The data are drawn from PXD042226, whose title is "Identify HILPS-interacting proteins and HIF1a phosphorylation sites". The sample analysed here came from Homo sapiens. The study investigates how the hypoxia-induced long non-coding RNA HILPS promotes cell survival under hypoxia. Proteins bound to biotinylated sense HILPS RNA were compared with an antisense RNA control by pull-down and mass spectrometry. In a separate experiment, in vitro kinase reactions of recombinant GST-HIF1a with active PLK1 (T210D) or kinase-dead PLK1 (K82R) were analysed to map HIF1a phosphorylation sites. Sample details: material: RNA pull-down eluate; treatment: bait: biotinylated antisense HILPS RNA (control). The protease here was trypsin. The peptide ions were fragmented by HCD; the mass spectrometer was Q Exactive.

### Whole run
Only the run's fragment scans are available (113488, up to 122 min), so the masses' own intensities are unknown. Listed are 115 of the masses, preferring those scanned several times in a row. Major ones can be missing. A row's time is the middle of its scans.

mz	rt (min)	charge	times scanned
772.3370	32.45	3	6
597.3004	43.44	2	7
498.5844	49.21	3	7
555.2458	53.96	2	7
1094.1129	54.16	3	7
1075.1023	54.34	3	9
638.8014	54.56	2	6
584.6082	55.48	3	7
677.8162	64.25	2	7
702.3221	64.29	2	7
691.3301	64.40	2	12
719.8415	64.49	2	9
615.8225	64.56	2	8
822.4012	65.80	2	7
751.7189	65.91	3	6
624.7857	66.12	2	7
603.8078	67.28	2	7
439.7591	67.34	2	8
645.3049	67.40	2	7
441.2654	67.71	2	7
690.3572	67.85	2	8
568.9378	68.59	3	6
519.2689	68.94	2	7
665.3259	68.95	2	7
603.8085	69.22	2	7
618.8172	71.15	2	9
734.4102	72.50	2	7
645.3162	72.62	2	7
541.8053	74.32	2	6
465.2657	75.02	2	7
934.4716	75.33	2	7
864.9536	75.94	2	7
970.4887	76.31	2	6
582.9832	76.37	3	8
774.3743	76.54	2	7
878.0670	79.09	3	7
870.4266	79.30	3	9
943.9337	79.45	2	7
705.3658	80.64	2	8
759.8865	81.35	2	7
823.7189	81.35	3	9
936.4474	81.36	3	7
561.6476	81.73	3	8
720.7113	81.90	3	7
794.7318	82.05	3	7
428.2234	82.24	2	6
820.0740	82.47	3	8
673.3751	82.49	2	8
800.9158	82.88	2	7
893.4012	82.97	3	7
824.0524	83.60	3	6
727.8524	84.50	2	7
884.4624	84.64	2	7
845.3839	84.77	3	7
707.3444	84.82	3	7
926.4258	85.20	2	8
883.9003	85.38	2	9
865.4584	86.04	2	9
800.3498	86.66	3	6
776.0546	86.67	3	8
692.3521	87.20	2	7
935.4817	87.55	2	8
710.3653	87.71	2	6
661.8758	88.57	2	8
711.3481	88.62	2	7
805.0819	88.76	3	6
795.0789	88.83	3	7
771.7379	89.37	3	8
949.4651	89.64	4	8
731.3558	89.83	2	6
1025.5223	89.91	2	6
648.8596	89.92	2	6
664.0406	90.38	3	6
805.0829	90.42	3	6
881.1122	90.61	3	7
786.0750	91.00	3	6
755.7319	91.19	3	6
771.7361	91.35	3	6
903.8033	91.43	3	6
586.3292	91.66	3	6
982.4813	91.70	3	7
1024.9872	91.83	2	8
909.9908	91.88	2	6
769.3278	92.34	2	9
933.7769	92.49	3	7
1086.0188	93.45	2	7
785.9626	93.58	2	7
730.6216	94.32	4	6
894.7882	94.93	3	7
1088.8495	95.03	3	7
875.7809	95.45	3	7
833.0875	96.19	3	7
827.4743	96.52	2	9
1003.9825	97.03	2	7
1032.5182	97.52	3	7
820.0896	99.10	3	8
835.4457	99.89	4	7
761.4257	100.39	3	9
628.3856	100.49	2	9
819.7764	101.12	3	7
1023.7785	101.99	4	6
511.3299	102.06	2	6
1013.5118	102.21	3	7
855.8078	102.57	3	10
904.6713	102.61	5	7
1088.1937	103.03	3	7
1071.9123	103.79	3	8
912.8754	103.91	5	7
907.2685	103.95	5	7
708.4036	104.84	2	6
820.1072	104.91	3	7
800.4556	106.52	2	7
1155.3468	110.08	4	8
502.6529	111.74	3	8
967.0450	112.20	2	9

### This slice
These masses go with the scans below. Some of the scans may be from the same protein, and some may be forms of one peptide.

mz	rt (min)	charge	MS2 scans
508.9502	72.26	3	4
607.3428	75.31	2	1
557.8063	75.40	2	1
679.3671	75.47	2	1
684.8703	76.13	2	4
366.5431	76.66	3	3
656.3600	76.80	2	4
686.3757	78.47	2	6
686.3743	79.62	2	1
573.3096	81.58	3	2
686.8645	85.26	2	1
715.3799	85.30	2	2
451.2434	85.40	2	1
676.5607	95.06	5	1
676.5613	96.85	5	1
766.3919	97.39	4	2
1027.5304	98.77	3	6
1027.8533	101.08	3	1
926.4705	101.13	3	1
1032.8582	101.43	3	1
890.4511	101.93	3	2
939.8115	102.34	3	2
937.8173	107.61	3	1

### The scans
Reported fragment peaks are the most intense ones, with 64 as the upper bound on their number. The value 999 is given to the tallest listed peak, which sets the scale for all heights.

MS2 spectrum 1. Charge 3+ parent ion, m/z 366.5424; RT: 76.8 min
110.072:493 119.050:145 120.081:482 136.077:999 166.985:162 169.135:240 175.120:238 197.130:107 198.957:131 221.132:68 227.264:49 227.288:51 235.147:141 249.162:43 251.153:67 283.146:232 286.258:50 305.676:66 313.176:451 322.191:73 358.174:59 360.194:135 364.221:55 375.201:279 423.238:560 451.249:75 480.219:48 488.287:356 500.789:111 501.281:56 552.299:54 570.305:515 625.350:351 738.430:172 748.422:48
Proposed sequence: PVYIHLAER - confident, 99%
Protein: Acetyl-CoA carboxylase 1 (ACACA, Q13085)
Assigned peaks: 110.072 is imm(H), 136.077 is imm(Y), 169.135 is a2, 175.120 is y1, 197.130 is b2, 251.153 is IH internal, 305.676 is b5 2+, 313.176 is y5 2+, 322.191 is HLA internal, 358.174 is y3-NH3, 360.194 is b3, 375.201 is y3, 451.249 is y7 2+, 488.287 is y4, 500.789 is y8 2+, 625.350 is y5, 738.430 is y6

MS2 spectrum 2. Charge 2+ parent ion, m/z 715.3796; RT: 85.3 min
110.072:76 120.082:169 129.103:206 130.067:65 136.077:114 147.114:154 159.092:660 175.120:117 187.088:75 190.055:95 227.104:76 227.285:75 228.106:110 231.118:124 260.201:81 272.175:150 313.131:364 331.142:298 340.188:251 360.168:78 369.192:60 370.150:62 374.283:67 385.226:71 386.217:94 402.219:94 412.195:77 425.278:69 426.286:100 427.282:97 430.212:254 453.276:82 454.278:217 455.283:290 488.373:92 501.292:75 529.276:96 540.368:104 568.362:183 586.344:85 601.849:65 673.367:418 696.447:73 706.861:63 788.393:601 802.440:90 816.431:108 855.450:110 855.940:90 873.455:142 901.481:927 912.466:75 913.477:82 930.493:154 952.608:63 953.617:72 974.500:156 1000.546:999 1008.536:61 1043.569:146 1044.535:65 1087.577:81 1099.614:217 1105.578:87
Proposed sequence: GSWVVIDSSINPR - confident, 99%
Protein: Acetyl-CoA carboxylase 1 (ACACA, Q13085)
Assigned peaks: 159.092 is imm(W), 175.120 is y1, 272.175 is y2, 313.131 is b3-H2O, 331.142 is b3, 369.192 is y3-NH3, 385.226 is WVV internal, 386.217 is y3, 402.219 is a4, 412.195 is b4-H2O, 430.212 is b4, 529.276 is b5, 673.367 is y6, 706.861 is precursor-NH3 2+, 788.393 is y7, 901.481 is y8, 1000.546 is y9, 1044.535 is b10, 1099.614 is y10

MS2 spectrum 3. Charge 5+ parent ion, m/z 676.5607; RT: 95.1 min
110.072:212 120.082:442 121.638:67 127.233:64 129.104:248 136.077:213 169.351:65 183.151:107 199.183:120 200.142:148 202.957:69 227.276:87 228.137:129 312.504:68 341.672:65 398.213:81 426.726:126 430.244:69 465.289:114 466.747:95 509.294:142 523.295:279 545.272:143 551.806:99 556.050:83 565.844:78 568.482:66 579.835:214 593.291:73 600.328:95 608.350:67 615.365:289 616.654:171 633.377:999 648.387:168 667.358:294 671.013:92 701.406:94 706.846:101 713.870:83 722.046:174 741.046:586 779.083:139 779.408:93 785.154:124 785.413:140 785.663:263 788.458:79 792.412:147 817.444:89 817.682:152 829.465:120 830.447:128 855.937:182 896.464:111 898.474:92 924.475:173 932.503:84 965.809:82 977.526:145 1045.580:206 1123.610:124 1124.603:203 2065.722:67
Proposed sequence: LKEREEFLIPIYHQVAVQFAD[+57.0215]LHDTPGR - doubtful, 30%
Protein: Acetyl-CoA carboxylase 1 (ACACA, Q13085), if the peptide is right
Assigned peaks: 110.072 is imm(H), 120.082 is imm(F), 136.077 is imm(Y), 341.672 is y6 2+, 398.213 is y7 2+, 430.244 is y4, 466.747 is b7 2+, 523.295 is b8 2+, 545.272 is y5, 579.835 is b9 2+, 593.291 is y10 2+, 616.654 is y16 3+, 671.013 is y17 3+, 706.846 is y12 2+, 741.046 is y19 3+, 785.413 is b6, 855.937 is y15 2+, 924.475 is y16 2+, 932.503 is b7, 1045.580 is b8

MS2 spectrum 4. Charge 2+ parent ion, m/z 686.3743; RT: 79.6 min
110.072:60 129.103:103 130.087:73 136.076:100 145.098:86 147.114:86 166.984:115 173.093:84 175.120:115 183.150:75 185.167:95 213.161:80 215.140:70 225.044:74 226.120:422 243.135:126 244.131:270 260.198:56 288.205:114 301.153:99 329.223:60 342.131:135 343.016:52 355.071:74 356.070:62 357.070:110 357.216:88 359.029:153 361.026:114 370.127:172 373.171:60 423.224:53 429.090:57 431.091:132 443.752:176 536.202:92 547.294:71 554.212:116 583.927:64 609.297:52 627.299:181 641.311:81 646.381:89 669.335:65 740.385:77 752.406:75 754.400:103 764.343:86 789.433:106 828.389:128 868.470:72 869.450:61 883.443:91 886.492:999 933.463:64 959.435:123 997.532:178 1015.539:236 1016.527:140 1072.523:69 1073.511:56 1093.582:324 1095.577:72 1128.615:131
Proposed sequence: GSVLEPE[+14.0157]GTVEIK - fairly confident, 85%
Protein: Acetyl-CoA carboxylase 1 (ACACA, Q13085)
Assigned peaks: 129.103 is y1-H2O, 130.087 is y1-NH3, 147.114 is y1, 226.120 is b3-H2O, 244.131 is b3, 260.198 is y2, 329.223 is a4, 357.216 is b4, 443.752 is y8 2+, 627.299 is PE[+14.0157]GTVE internal, 646.381 is y6, 789.433 is y7, 886.492 is y8, 997.532 is y9-H2O, 1015.539 is y9, 1128.615 is y10

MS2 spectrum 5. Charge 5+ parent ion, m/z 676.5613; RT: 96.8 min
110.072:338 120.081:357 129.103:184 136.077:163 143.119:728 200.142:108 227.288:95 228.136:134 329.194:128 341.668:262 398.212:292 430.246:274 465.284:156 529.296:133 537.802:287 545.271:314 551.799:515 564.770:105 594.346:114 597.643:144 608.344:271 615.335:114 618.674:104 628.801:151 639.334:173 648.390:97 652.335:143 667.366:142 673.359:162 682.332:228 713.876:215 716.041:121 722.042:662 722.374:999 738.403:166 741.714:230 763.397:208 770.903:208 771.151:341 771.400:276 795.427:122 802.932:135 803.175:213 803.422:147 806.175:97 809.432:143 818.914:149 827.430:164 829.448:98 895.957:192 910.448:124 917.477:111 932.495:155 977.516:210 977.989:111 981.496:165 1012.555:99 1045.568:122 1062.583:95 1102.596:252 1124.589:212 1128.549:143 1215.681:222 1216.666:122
Proposed sequence: [+57.0215]-LKEREEFLIPIYHQVAVQFADLHDTPGR - doubtful, 20% / LKE[+57.0215]REEFLIPIYHQVAVQFADLHDTPGR - doubtful, 10% / LKERE[+57.0215]EFLIPIYHQVAVQFADLHDTPGR - doubtful, 10% / LKEREE[+57.0215]FLIPIYHQVAVQFADLHDTPGR - doubtful, 10%
Localization is not certain.
Protein: Acetyl-CoA carboxylase 1 (ACACA, Q13085), if the peptide is right
Assigned peaks, taking the likeliest candidate: 110.072 is imm(H), 120.081 is imm(F), 136.077 is imm(Y), 143.119 is a1, 200.142 is QV-CO internal, 228.136 is QV internal, 329.194 is y3, 341.668 is y6 2+, 398.212 is y7 2+, 430.246 is y4, 545.271 is y5, 551.799 is b8 2+, 597.643 is y16 3+, 608.344 is b9 2+, 618.674 is b14 3+, 628.801 is y11 2+, 639.334 is PIYHQ internal, 682.332 is y6, 722.042 is y19 3+, 722.374 is y19 3+ iso1, 738.403 is PIYHQV internal, 763.397 is y14 2+, 818.914 is y15-NH3 2+, 827.430 is y15 2+, 895.957 is y16 2+, 910.448 is y8, 1012.555 is b16 2+, 1102.596 is b8, 1128.549 is y10, 1215.681 is b9

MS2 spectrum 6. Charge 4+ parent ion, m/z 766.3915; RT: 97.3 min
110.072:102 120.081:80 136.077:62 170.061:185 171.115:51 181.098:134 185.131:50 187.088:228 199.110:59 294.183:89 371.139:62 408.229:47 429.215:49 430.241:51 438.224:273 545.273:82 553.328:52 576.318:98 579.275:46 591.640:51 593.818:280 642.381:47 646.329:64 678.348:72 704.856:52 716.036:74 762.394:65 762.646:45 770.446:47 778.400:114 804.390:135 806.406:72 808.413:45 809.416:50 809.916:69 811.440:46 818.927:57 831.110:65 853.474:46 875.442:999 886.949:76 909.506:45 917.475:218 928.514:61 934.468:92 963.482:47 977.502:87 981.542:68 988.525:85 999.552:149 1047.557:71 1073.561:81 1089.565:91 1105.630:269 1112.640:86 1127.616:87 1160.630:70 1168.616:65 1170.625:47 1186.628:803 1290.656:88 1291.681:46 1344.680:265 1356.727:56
Proposed sequence: EREEFLIPIYHQVAVQFAD[-18.0106]LHDTPGR - doubtful, 35%
Protein: Acetyl-CoA carboxylase 1 (ACACA, Q13085), if the peptide is right
Assigned peaks: 110.072 is imm(H), 120.081 is imm(F), 136.077 is imm(Y), 429.215 is FAD[-18.0106]L internal, 430.241 is y4, 545.273 is y5, 591.640 is y16 3+, 704.856 is y13 2+, 716.036 is y19 3+, 778.400 is b12 2+, 804.390 is b6, 809.416 is y15-H2O 2+, 809.916 is y15-NH3 2+, 818.927 is b13-H2O 2+, 886.949 is y16 2+, 917.475 is b7, 963.482 is y9, 1073.561 is y19 2+, 1127.616 is b9, 1186.628 is y21 2+, 1290.656 is b10

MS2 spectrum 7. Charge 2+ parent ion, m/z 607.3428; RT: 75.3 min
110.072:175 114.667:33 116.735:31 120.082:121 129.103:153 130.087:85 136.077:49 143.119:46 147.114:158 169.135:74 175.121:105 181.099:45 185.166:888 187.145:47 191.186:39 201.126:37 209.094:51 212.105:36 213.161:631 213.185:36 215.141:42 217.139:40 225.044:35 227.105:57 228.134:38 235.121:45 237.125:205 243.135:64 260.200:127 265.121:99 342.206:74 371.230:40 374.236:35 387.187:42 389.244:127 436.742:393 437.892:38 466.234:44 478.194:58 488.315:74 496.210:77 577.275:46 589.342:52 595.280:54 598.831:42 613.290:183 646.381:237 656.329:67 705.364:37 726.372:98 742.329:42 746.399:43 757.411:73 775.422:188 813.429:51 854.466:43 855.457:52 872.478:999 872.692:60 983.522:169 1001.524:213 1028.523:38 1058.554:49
Compared with scan 4, the neutral mass is about 158.06 Da lighter. Recurring here: scan 4's y1, y2 and y6.
Proposed sequence: VLEPEGTVEIK - confident, 99%
Protein: Acetyl-CoA carboxylase 1 (ACACA, Q13085) (or a close relative)
Assigned peaks: 129.103 is y1-H2O, 130.087 is y1-NH3, 147.114 is y1, 185.166 is a2, 201.126 is TV internal, 209.094 is EP-H2O internal, 213.161 is b2, 215.141 is LE-CO internal, 227.105 is EP internal, 243.135 is LE internal, 260.200 is y2, 342.206 is b3, 371.230 is y3-H2O, 389.244 is y3, 436.742 is y8 2+, 488.315 is y4, 598.831 is precursor-NH3 2+, 613.290 is PEGTVE internal, 646.381 is y6, 726.372 is b7, 757.411 is y7-H2O, 775.422 is y7, 854.466 is y8-H2O, 855.457 is y8-NH3, 872.478 is y8, 983.522 is y9-H2O, 1001.524 is y9

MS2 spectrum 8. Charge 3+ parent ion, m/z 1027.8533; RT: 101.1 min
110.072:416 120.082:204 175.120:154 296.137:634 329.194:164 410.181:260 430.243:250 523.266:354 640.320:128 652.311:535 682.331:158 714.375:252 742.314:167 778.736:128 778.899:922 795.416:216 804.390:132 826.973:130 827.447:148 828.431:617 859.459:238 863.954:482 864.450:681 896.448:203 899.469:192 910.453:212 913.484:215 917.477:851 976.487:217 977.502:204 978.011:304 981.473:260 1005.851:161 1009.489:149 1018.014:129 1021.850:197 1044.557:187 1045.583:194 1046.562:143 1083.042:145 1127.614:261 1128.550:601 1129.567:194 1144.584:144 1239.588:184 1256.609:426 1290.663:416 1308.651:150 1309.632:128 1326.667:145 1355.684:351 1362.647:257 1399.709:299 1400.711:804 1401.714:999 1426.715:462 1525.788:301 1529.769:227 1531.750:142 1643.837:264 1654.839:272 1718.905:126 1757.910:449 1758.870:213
Proposed sequence: EREEFLIPIYHQ[+0.9840]VAVQFADLHDTPGR - confident, 99%
Protein: Acetyl-CoA carboxylase 1 (ACACA, Q13085)
Assigned peaks: 110.072 is imm(H), 120.082 is imm(F), 175.120 is y1, 329.194 is y3, 430.243 is y4, 682.331 is y6, 714.375 is b11 2+, 778.899 is b12 2+, 795.416 is y7, 804.390 is b6, 828.431 is b13 2+, 863.954 is b14 2+, 864.450 is b14 2+ iso1, 896.448 is y16 2+, 899.469 is b7-H2O, 910.453 is y8, 913.484 is b15 2+, 917.477 is b7, 977.502 is b16 2+, 978.011 is b16 2+ iso1, 981.473 is y9, 1021.850 is precursor-H2O 3+, 1083.042 is y19 2+, 1127.614 is b9, 1128.550 is y10, 1239.588 is y11-NH3, 1256.609 is y11, 1326.667 is b22 2+, 1355.684 is y12, 1426.715 is y13, 1525.788 is y14, 1654.839 is y15

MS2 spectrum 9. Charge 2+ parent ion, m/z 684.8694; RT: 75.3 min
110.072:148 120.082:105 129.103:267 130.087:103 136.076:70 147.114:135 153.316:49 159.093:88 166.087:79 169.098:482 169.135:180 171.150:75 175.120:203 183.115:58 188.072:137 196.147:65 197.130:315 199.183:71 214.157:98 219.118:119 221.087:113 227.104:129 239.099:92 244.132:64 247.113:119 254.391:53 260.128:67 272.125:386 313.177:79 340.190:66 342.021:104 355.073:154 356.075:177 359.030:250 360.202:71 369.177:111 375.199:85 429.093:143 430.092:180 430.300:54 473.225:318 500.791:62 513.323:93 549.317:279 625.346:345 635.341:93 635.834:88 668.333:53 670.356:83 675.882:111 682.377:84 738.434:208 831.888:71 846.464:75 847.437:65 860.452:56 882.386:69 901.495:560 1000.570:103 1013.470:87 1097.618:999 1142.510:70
Against scan 1, the neutral mass is about 271.12 Da heavier. Shared peaks include scan 1's y1, y3, y5, y5 2+, y6 and y8 2+.
Proposed sequence: VD[+57.0215]PVYIHLAER - leaning, 75% / [+57.0215]-VDPVYIHLAER - doubtful, 10%
Localization is not certain.
Protein: Acetyl-CoA carboxylase 1 (ACACA, Q13085)
Assigned peaks, taking the likeliest candidate: 110.072 is imm(H), 136.076 is imm(Y), 169.135 is PV-CO internal, 175.120 is y1, 197.130 is PV internal, 244.132 is a2, 272.125 is b2, 313.177 is y5 2+, 369.177 is b3, 375.199 is y3, 500.791 is y8 2+, 549.317 is y9 2+, 625.346 is y5, 635.341 is y10 2+, 738.434 is y6, 901.495 is y7, 1000.570 is y8, 1097.618 is y9

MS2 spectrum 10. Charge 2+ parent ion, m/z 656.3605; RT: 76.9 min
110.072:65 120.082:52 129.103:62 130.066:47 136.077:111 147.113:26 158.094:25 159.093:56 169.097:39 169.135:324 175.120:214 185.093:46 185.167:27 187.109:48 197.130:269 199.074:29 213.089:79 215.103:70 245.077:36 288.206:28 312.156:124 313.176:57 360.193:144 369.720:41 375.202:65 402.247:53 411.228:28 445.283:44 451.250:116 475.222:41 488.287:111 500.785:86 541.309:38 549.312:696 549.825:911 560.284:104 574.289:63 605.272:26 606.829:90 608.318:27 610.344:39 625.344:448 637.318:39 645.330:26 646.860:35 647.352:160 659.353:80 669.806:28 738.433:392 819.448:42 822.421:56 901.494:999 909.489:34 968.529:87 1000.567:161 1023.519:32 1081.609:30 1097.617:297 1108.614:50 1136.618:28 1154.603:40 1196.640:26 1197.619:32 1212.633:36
Compared with scan 1, the neutral mass is about 214.10 Da heavier. Recurring here: scan 1's y1, y3, y4, y5, y5 2+, y6, y7 2+ and y8 2+. Shifted by that mass: scan 1's b2 to 411.228 (b4 here), b3 to 574.289 (b5 here).
Proposed sequence: VDPVYIHLAER - confident, 99%
Protein: Acetyl-CoA carboxylase 1 (ACACA, Q13085)
Assigned peaks: 110.072 is imm(H), 136.077 is imm(Y), 158.094 is y1-NH3, 169.135 is PV-CO internal, 175.120 is y1, 185.093 is DP-CO internal, 187.109 is a2, 197.130 is PV internal, 213.089 is DP internal, 215.103 is b2, 312.156 is b3, 313.176 is y5 2+, 360.193 is PVY internal, 369.720 is y6 2+, 375.202 is y3, 411.228 is b4, 451.250 is y7 2+, 475.222 is DPVY internal, 488.287 is y4, 500.785 is y8 2+, 549.312 is y9 2+, 574.289 is b5, 606.829 is y10 2+, 608.318 is y5-NH3, 625.344 is y5, 647.352 is precursor-H2O 2+, 738.433 is y6, 901.494 is y7, 1000.567 is y8, 1097.617 is y9, 1212.633 is y10

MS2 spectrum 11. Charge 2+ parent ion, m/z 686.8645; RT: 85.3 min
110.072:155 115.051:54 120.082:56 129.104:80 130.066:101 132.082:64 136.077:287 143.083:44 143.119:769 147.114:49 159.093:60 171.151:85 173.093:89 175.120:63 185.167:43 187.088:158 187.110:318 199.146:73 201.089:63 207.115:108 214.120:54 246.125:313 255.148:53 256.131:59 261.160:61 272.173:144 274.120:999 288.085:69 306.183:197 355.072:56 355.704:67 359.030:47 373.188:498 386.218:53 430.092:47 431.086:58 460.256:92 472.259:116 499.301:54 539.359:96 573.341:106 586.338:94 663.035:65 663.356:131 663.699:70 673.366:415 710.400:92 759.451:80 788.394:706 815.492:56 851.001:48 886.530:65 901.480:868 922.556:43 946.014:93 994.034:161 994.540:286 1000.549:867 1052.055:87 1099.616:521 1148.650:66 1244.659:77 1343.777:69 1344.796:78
Compared with scan 2, the neutral mass is about 57.03 Da lighter. Recurring here: scan 2's y1, y2, y3, y6, y7, y8, y9 and y10. Moved by the same mass: that scan's b4 to 373.188 (b3 here).
Proposed sequence: SWVVIDSSINPR - confident, 99%
Protein: Acetyl-CoA carboxylase 1 (ACACA, Q13085)
Assigned peaks: 159.093 is imm(W), 171.151 is VV-CO internal, 175.120 is y1, 199.146 is VV internal, 246.125 is a2, 255.148 is y2-NH3, 272.173 is y2, 274.120 is b2, 373.188 is b3, 386.218 is y3, 472.259 is b4, 499.301 is y4, 586.338 is y5, 673.366 is y6, 788.394 is y7, 901.480 is y8, 1000.549 is y9, 1099.616 is y10

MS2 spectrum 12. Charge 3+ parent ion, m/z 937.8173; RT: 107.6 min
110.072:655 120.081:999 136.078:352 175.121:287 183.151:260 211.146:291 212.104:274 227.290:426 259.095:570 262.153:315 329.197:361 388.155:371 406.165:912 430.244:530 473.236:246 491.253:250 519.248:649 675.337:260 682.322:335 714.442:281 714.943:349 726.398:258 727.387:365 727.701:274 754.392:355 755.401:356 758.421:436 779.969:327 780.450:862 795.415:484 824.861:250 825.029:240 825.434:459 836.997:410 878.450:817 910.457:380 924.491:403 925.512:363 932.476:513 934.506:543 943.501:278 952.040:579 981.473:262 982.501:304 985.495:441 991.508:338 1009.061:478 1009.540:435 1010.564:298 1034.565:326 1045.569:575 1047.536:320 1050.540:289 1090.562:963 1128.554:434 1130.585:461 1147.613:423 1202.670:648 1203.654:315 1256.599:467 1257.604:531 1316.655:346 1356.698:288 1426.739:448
Relative to scan 8, the neutral mass is about 270.11 Da lighter. The peaks in common include that scan's y4, y6, y7, y8, y9, y10, y11 and y13.
Proposed sequence: EEFLIPIYH[+15.9949]QVAVQFADLHDTPGR - leaning, 70%
Protein: Acetyl-CoA carboxylase 1 (ACACA, Q13085), if the peptide is right
Assigned peaks: 110.072 is imm(H), 120.081 is imm(F), 136.078 is imm(Y), 175.121 is y1, 259.095 is b2, 329.197 is y3, 388.155 is b3-H2O, 406.165 is b3, 430.244 is y4, 491.253 is y9 2+, 519.248 is b4, 682.322 is y6, 754.392 is y14-H2O 2+, 795.415 is y7, 910.457 is y8, 981.473 is y9, 985.495 is y17 2+, 1090.562 is y19 2+, 1128.554 is y10, 1203.654 is y21 2+, 1256.599 is y11, 1257.604 is y11 iso1, 1426.739 is y13

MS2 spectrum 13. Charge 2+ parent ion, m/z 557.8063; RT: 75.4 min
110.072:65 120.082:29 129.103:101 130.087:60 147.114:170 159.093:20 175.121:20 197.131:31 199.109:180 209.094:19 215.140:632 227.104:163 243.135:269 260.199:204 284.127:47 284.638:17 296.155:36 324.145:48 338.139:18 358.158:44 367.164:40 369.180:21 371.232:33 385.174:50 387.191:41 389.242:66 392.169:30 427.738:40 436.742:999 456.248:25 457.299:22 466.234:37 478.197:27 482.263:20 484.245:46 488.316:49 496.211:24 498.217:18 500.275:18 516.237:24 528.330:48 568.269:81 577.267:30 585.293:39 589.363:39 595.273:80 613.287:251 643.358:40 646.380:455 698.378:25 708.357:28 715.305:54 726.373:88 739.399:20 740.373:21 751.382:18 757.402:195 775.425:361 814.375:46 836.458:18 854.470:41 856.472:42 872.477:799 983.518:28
Relative to scan 7, the neutral mass is about 99.07 Da lighter. The peaks in common include that scan's y1, y2, y3, y4, y6, y7, y8 and y8 2+. Moved by the same mass: that scan's b3 to 243.135 (b2 here).
Proposed sequence: LEPEGTVEIK - confident, 99%
Protein: Acetyl-CoA carboxylase 1 (ACACA, Q13085) (or a close relative)
Assigned peaks: 129.103 is y1-H2O, 130.087 is y1-NH3, 147.114 is y1, 199.109 is EP-CO internal, 209.094 is EP-H2O internal, 215.140 is a2, 227.104 is EP internal, 243.135 is b2, 260.199 is y2, 284.127 is PEG internal, 371.232 is y3-H2O, 385.174 is PEGT internal, 387.191 is EGTV internal, 389.242 is y3, 427.738 is y8-H2O 2+, 436.742 is y8 2+, 484.245 is PEGTV internal, 488.316 is y4, 589.363 is y5, 613.287 is PEGTVE internal, 646.380 is y6, 698.378 is a7, 708.357 is b7-H2O, 726.373 is b7, 775.425 is y7, 854.470 is y8-H2O, 872.477 is y8, 983.518 is y9-H2O

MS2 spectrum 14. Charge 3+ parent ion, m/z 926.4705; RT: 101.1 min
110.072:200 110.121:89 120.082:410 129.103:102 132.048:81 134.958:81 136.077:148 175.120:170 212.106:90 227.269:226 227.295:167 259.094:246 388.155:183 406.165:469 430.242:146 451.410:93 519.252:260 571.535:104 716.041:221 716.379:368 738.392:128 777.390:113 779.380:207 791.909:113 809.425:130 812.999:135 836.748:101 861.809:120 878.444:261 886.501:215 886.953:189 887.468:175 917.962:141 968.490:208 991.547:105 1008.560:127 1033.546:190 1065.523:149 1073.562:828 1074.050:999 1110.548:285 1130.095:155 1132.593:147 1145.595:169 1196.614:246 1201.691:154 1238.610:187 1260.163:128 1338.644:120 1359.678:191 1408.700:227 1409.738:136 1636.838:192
Proposed sequence: EEFLIPIYHQVAVQFADLHD[-18.0106]TPGR - tentative, 45% / EEFLIPIYHQVAVQFAD[-18.0106]LHDTPGR - tentative, 40%
Localization is not certain.
Protein: Acetyl-CoA carboxylase 1 (ACACA, Q13085)
Assigned peaks, taking the likeliest candidate: 110.072 is imm(H), 120.082 is imm(F), 136.077 is imm(Y), 175.120 is y1, 259.094 is b2, 388.155 is b3-H2O, 406.165 is b3, 430.242 is y4, 519.252 is b4, 777.390 is y7, 809.425 is y15-H2O 2+, 878.444 is y16-NH3 2+, 886.953 is y16 2+, 968.490 is y17 2+, 1073.562 is y19 2+, 1110.548 is y10, 1130.095 is y20 2+, 1238.610 is y11, 1260.163 is y22 2+, 1408.700 is y13

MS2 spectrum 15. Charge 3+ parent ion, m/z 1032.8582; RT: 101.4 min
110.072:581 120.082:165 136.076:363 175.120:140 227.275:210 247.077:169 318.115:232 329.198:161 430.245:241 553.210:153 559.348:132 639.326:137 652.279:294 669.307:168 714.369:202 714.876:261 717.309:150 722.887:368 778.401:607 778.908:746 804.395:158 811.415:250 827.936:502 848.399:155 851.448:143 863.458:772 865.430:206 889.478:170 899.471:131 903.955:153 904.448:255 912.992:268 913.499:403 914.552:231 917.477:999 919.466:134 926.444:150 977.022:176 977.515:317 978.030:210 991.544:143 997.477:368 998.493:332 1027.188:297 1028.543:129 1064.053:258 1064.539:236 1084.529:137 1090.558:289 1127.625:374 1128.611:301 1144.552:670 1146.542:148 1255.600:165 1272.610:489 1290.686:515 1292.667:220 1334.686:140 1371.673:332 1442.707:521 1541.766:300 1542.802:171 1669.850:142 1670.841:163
Relative to scan 8, the neutral mass is about 15.01 Da heavier. Recurring here: scan 8's b6, b7, b9, b11 2+, y1, y3 and y4. Shifted by that mass, divided by the ion's charge: that scan's y15 to 1669.850, y16 2+ to 903.955, y19 2+ to 1090.558.
Proposed sequence: EREEFLIPIYHQVAVQFADLH[+15.9949]DTPGR - leaning, 70%
Protein: Acetyl-CoA carboxylase 1 (ACACA, Q13085), if the peptide is right
Assigned peaks: 110.072 is imm(H), 120.082 is imm(F), 136.076 is imm(Y), 175.120 is y1, 329.198 is y3, 430.245 is y4, 639.326 is PIYHQ internal, 714.369 is b11 2+, 714.876 is b11 2+ iso1, 778.401 is b12 2+, 778.908 is b12 2+ iso1, 804.395 is b6, 811.415 is y7, 827.936 is b13 2+, 863.458 is b14 2+, 889.478 is a7, 899.471 is b7-H2O, 903.955 is y16 2+, 912.992 is b15 2+, 913.499 is b15 2+ iso1, 917.477 is b7, 926.444 is y8, 977.022 is b16 2+, 977.515 is b16 2+ iso1, 997.477 is y9, 1027.188 is precursor-NH3 3+, 1090.558 is y19 2+, 1127.625 is b9, 1144.552 is y10, 1255.600 is y11-NH3, 1272.610 is y11, 1290.686 is b10, 1371.673 is y12, 1442.707 is y13, 1541.766 is y14, 1669.850 is y15, 1670.841 is y15 iso1

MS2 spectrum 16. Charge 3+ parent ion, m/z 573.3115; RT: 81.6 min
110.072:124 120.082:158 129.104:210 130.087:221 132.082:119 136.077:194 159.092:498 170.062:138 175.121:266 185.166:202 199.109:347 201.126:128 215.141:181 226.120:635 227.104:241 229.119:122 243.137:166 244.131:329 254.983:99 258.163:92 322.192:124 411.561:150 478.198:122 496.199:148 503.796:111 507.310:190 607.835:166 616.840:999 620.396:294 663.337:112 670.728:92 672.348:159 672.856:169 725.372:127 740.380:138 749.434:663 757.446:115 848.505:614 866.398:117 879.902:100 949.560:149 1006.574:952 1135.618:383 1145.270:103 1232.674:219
Relative to scan 4, the neutral mass is about 346.18 Da heavier. The peaks in common include that scan's b3. Shifted by that mass, divided by the ion's charge: that scan's y7 to 1135.618 (y9 here), y8 to 1232.674 (y10 here), y8 2+ to 616.840 (y10 2+ here).
Proposed sequence: GSVLEPEGTVEIK[+57.0215]FR - fairly confident, 90%
Protein: Acetyl-CoA carboxylase 1 (ACACA, Q13085)
Assigned peaks: 120.082 is imm(F), 175.121 is y1, 199.109 is EP-CO internal, 201.126 is TV internal, 215.141 is LE-CO internal, 226.120 is b3-H2O, 227.104 is EP internal, 229.119 is VE internal, 243.137 is LE internal, 244.131 is b3, 322.192 is y2, 503.796 is y8 2+, 507.310 is y3, 607.835 is y10-H2O 2+, 616.840 is y10 2+, 620.396 is y4, 672.348 is y11-H2O 2+, 672.856 is y11-NH3 2+, 749.434 is y5, 848.505 is y6, 949.560 is y7, 1006.574 is y8, 1135.618 is y9, 1232.674 is y10

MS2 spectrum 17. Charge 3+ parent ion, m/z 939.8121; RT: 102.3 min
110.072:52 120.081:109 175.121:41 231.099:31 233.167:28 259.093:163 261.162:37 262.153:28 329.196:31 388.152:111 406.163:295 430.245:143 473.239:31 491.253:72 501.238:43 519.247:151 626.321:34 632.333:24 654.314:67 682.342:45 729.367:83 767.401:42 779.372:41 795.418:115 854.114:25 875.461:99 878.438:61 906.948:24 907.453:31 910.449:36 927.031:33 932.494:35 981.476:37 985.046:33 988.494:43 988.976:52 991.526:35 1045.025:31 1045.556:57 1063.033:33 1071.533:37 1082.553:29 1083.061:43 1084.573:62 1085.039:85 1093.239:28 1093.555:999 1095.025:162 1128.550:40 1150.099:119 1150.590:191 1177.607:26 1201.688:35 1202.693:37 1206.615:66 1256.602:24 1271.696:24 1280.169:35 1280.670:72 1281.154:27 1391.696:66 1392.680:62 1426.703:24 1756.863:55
Proposed sequence: none found

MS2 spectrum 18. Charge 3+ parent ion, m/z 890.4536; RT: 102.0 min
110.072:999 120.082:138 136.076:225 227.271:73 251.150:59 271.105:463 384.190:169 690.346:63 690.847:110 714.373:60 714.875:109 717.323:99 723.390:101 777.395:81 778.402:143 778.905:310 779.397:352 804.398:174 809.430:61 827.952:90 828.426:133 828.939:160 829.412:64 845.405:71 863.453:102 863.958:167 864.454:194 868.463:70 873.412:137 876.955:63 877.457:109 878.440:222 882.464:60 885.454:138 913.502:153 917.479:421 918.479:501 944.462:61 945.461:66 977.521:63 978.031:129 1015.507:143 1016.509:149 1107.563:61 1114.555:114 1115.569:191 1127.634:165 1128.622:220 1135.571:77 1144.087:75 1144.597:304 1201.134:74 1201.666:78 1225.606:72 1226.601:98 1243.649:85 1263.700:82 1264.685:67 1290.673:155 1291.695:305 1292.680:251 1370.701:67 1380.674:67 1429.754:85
Relative to scan 8, this peptide measures about 412.20 Da lighter. The peaks in common include scan 8's b6, b7 and b11 2+. Moved by the same mass, divided by the ion's charge: that scan's y16 2+ to 690.346 (y12 2+ here), y19 2+ to 876.955 (y15 2+ here).
Proposed sequence: EREEFLIPIYHQVAVQFADLHD - fairly confident, 90%
Protein: Acetyl-CoA carboxylase 1 (ACACA, Q13085)
Assigned peaks: 110.072 is imm(H), 120.082 is imm(F), 136.076 is imm(Y), 271.105 is y2, 384.190 is y3, 690.346 is y12 2+, 714.373 is b11 2+, 717.323 is y6, 778.402 is b12 2+, 804.398 is b6, 828.426 is y14 2+, 863.453 is b14 2+, 863.958 is b14 2+ iso1, 864.454 is b14 2+ iso2, 876.955 is y15 2+, 877.457 is y15 2+ iso1, 917.479 is b7, 944.462 is y8, 945.461 is y8 iso1, 1114.555 is y10, 1225.606 is y11-NH3, 1226.601 is y11-NH3 iso1, 1290.673 is b10

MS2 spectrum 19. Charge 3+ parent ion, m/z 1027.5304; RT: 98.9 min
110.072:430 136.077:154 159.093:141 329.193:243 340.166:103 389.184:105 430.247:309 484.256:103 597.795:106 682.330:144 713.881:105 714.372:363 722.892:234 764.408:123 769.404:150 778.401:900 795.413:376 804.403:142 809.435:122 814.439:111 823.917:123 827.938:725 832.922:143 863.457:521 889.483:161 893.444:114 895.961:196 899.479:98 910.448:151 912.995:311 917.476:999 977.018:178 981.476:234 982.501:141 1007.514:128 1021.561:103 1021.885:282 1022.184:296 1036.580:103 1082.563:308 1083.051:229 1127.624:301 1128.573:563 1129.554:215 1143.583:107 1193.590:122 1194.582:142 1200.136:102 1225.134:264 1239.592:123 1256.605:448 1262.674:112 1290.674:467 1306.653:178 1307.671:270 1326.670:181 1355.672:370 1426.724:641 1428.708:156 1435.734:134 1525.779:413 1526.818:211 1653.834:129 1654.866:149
Relative to scan 8, this peptide measures about 0.97 Da lighter. The peaks in common include that scan's y6, y7, y8, y9, y11, y12, y13 and y14. Moved by the same mass, divided by the ion's charge: that scan's b12 2+ to 778.401, b13 2+ to 827.938, b14 2+ to 863.457, b15 2+ to 912.995, b16 2+ to 977.018.
Proposed sequence: EREEFLIPIYHQVAVQFADLHDTPGR - confident, 99%
Protein: Acetyl-CoA carboxylase 1 (ACACA, Q13085)
Assigned peaks: 110.072 is imm(H), 136.077 is imm(Y), 329.193 is y3, 430.247 is y4, 682.330 is y6, 714.372 is b11 2+, 769.404 is b12-H2O 2+, 778.401 is b12 2+, 795.413 is y7, 804.403 is b6, 827.938 is b13 2+, 863.457 is b14 2+, 889.483 is a7, 895.961 is y16 2+, 899.479 is b7-H2O, 910.448 is y8, 912.995 is b15 2+, 917.476 is b7, 977.018 is b16 2+, 981.476 is y9, 1082.563 is y19 2+, 1127.624 is b9, 1143.583 is b19 2+, 1200.136 is b20 2+, 1239.592 is y11-NH3, 1256.605 is y11, 1290.674 is b10, 1355.672 is y12, 1426.724 is y13, 1525.779 is y14, 1653.834 is y15, 1654.866 is b13

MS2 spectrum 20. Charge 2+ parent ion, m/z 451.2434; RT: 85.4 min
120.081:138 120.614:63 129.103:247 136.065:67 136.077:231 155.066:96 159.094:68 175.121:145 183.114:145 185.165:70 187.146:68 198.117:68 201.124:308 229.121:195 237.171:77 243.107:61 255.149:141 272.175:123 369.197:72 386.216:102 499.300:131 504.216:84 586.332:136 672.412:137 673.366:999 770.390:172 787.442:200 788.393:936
Relative to scan 11, this peptide measures about 471.24 Da lighter. The peaks in common include that scan's y1, y2, y3, y4, y5, y6 and y7.
Proposed sequence: IDSSINPR - confident, 99%
Protein: Acetyl-CoA carboxylase 1 (ACACA, Q13085)
Assigned peaks: 175.121 is y1, 201.124 is a2, 229.121 is b2, 255.149 is y2-NH3, 272.175 is y2, 386.216 is y3, 499.300 is y4, 586.332 is y5, 673.366 is y6, 770.390 is y7-H2O, 788.393 is y7

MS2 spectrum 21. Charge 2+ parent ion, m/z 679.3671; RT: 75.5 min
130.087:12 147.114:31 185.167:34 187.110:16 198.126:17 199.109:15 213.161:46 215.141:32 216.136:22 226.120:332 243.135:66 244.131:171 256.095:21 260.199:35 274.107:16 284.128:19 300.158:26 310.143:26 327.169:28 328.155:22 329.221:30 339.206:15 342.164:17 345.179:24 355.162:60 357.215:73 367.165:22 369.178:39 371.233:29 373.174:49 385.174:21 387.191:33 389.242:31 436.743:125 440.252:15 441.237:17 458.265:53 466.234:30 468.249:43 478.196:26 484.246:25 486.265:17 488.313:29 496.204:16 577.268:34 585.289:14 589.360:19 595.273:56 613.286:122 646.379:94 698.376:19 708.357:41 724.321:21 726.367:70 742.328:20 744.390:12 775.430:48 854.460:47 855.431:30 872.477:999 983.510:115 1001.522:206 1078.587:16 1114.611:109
Against scan 4, this peptide measures about 14.01 Da lighter. Recurring here: scan 4's b3, b4, y1, y2 and y6. Shifted by that mass, divided by the ion's charge: that scan's y7 to 775.430, y8 to 872.477, y8 2+ to 436.743, y9 to 1001.522, y10 to 1114.611.
Proposed sequence: GSVLEPEGTVEIK - confident, 99%
Protein: Acetyl-CoA carboxylase 1 (ACACA, Q13085)
Assigned peaks: 130.087 is y1-NH3, 147.114 is y1, 185.167 is VL-CO internal, 187.110 is SV internal, 213.161 is VL internal, 215.141 is LE-CO internal, 216.136 is a3, 226.120 is b3-H2O, 243.135 is LE internal, 244.131 is b3, 260.199 is y2, 284.128 is PEG internal, 329.221 is a4, 339.206 is b4-H2O, 357.215 is b4, 371.233 is y3-H2O, 385.174 is PEGT internal, 387.191 is EGTV internal, 389.242 is y3, 436.743 is y8 2+, 458.265 is a5, 468.249 is b5-H2O, 484.246 is PEGTV internal, 486.265 is b5, 488.313 is y4, 589.360 is y5, 613.286 is PEGTVE internal, 646.379 is y6, 775.430 is y7, 854.460 is y8-H2O, 872.477 is y8, 983.510 is y9-H2O, 1001.522 is y9, 1114.611 is y10

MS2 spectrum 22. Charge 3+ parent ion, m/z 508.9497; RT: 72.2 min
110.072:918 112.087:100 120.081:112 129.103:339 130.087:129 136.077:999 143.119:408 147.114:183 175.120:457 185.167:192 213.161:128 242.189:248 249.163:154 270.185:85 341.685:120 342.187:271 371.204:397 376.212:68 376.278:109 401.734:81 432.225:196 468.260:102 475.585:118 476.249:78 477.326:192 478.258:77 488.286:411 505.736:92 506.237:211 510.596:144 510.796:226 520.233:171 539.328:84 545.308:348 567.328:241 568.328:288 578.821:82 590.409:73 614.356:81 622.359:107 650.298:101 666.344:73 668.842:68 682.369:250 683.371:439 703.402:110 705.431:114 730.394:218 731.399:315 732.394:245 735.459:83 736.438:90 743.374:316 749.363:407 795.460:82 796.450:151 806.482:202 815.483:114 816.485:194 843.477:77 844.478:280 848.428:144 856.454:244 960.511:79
Proposed sequence: RVDPVYIHLAE[+57.0215]R - leaning, 65% / RVDPVYIH[+57.0215]LAER - doubtful, 10%
Localization is not certain.
Protein: Acetyl-CoA carboxylase 1 (ACACA, Q13085), if the peptide is right
Assigned peaks, taking the likeliest candidate: 110.072 is imm(H), 112.087 is imm(R-NH3), 120.081 is b2-NH3 2+, 136.077 is imm(Y), 175.120 is y1, 341.685 is y5 2+, 371.204 is b3, 432.225 is y3, 468.260 is b4, 545.308 is y4, 567.328 is b5, 682.369 is y5, 730.394 is b6, 795.460 is y6, 815.483 is a7, 843.477 is b7

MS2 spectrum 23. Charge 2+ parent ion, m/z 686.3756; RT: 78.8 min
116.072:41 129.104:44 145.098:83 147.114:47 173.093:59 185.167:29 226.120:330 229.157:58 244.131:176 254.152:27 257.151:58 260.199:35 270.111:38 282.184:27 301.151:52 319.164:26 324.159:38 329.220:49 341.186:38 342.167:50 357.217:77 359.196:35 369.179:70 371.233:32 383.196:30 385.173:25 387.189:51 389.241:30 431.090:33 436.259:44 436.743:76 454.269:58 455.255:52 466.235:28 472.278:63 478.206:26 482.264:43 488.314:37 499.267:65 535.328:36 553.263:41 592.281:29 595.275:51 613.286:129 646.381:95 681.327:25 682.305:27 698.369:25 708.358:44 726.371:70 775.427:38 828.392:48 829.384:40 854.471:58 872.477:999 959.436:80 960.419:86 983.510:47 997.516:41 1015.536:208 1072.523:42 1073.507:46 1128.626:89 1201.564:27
The same precursor as scan 4. A modification may sit on another residue here, which would move the fragments between the two sites. Shared peaks include scan 4's b3, b4, y1, y2, y6, y9 and y10.
Proposed sequence: GSVLE[+14.0157]PEGTVEIK - fairly confident, 90%
Protein: Acetyl-CoA carboxylase 1 (ACACA, Q13085)
Assigned peaks: 129.104 is y1-H2O, 147.114 is y1, 226.120 is b3-H2O, 229.157 is LE[+14.0157]-CO internal, 244.131 is b3, 257.151 is LE[+14.0157] internal, 260.199 is y2, 329.220 is a4, 357.217 is b4, 371.233 is y3-H2O, 385.173 is PEGT internal, 387.189 is EGTV internal, 389.241 is y3, 436.743 is y8 2+, 482.264 is b5-H2O, 488.314 is y4, 499.267 is y9-H2O 2+, 613.286 is PEGTVE internal, 646.381 is y6, 708.358 is b7-H2O, 726.371 is b7, 775.427 is y7, 854.471 is y8-H2O, 872.477 is y8, 983.510 is b10, 997.516 is y9-H2O, 1015.536 is y9, 1128.626 is y10

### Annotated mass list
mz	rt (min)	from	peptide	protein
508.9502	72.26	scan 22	RVDPVYIHLAE[+57.0215]R (uncertain)	ACACA, if the peptide is right
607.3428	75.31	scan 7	VLEPEGTVEIK	ACACA (or a close relative)
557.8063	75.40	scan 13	LEPEGTVEIK	ACACA (or a close relative)
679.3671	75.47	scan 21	GSVLEPEGTVEIK	ACACA
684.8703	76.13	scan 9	VD[+57.0215]PVYIHLAER (site uncertain)	ACACA
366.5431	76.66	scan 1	PVYIHLAER	ACACA
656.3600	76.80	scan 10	VDPVYIHLAER	ACACA
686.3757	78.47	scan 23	GSVLE[+14.0157]PEGTVEIK	ACACA
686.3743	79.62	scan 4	GSVLEPE[+14.0157]GTVEIK	ACACA
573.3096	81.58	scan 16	GSVLEPEGTVEIK[+57.0215]FR	ACACA
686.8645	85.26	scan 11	SWVVIDSSINPR	ACACA
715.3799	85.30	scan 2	GSWVVIDSSINPR	ACACA
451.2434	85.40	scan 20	IDSSINPR	ACACA
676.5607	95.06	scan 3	LKEREEFLIPIYHQVAVQFAD[+57.0215]LHDTPGR (only a guess)	ACACA, if the peptide is right
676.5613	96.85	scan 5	[+57.0215]-LKEREEFLIPIYHQVAVQFADLHDTPGR (only a guess)	ACACA, if the peptide is right
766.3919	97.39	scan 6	EREEFLIPIYHQVAVQFAD[-18.0106]LHDTPGR (only a guess)	ACACA, if the peptide is right
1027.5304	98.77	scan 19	EREEFLIPIYHQVAVQFADLHDTPGR	ACACA
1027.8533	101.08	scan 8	EREEFLIPIYHQ[+0.9840]VAVQFADLHDTPGR	ACACA
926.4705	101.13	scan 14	EEFLIPIYHQVAVQFADLHD[-18.0106]TPGR (site uncertain)	ACACA
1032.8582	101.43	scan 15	EREEFLIPIYHQVAVQFADLH[+15.9949]DTPGR (uncertain)	ACACA, if the peptide is right
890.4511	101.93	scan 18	EREEFLIPIYHQVAVQFADLHD	ACACA
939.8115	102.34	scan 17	unassigned	-
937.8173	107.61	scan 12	EEFLIPIYH[+15.9949]QVAVQFADLHDTPGR (uncertain)	ACACA, if the peptide is right

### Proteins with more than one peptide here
- Scans 1, 2, 4, 7, 8, 9, 10, 11, 13, 14, 16, 18, 19, 20, 21 and 23: 12 peptides of Acetyl-CoA carboxylase 1 (ACACA, Q13085). These scans cover residues 2091-2103, 2115-2129, 2140-2150 and 2170-2195 of its 2346 residues. 2 of the peptides could also come from a close relative. Scans 3, 5, 6, 12, 15 and 22 may belong here too.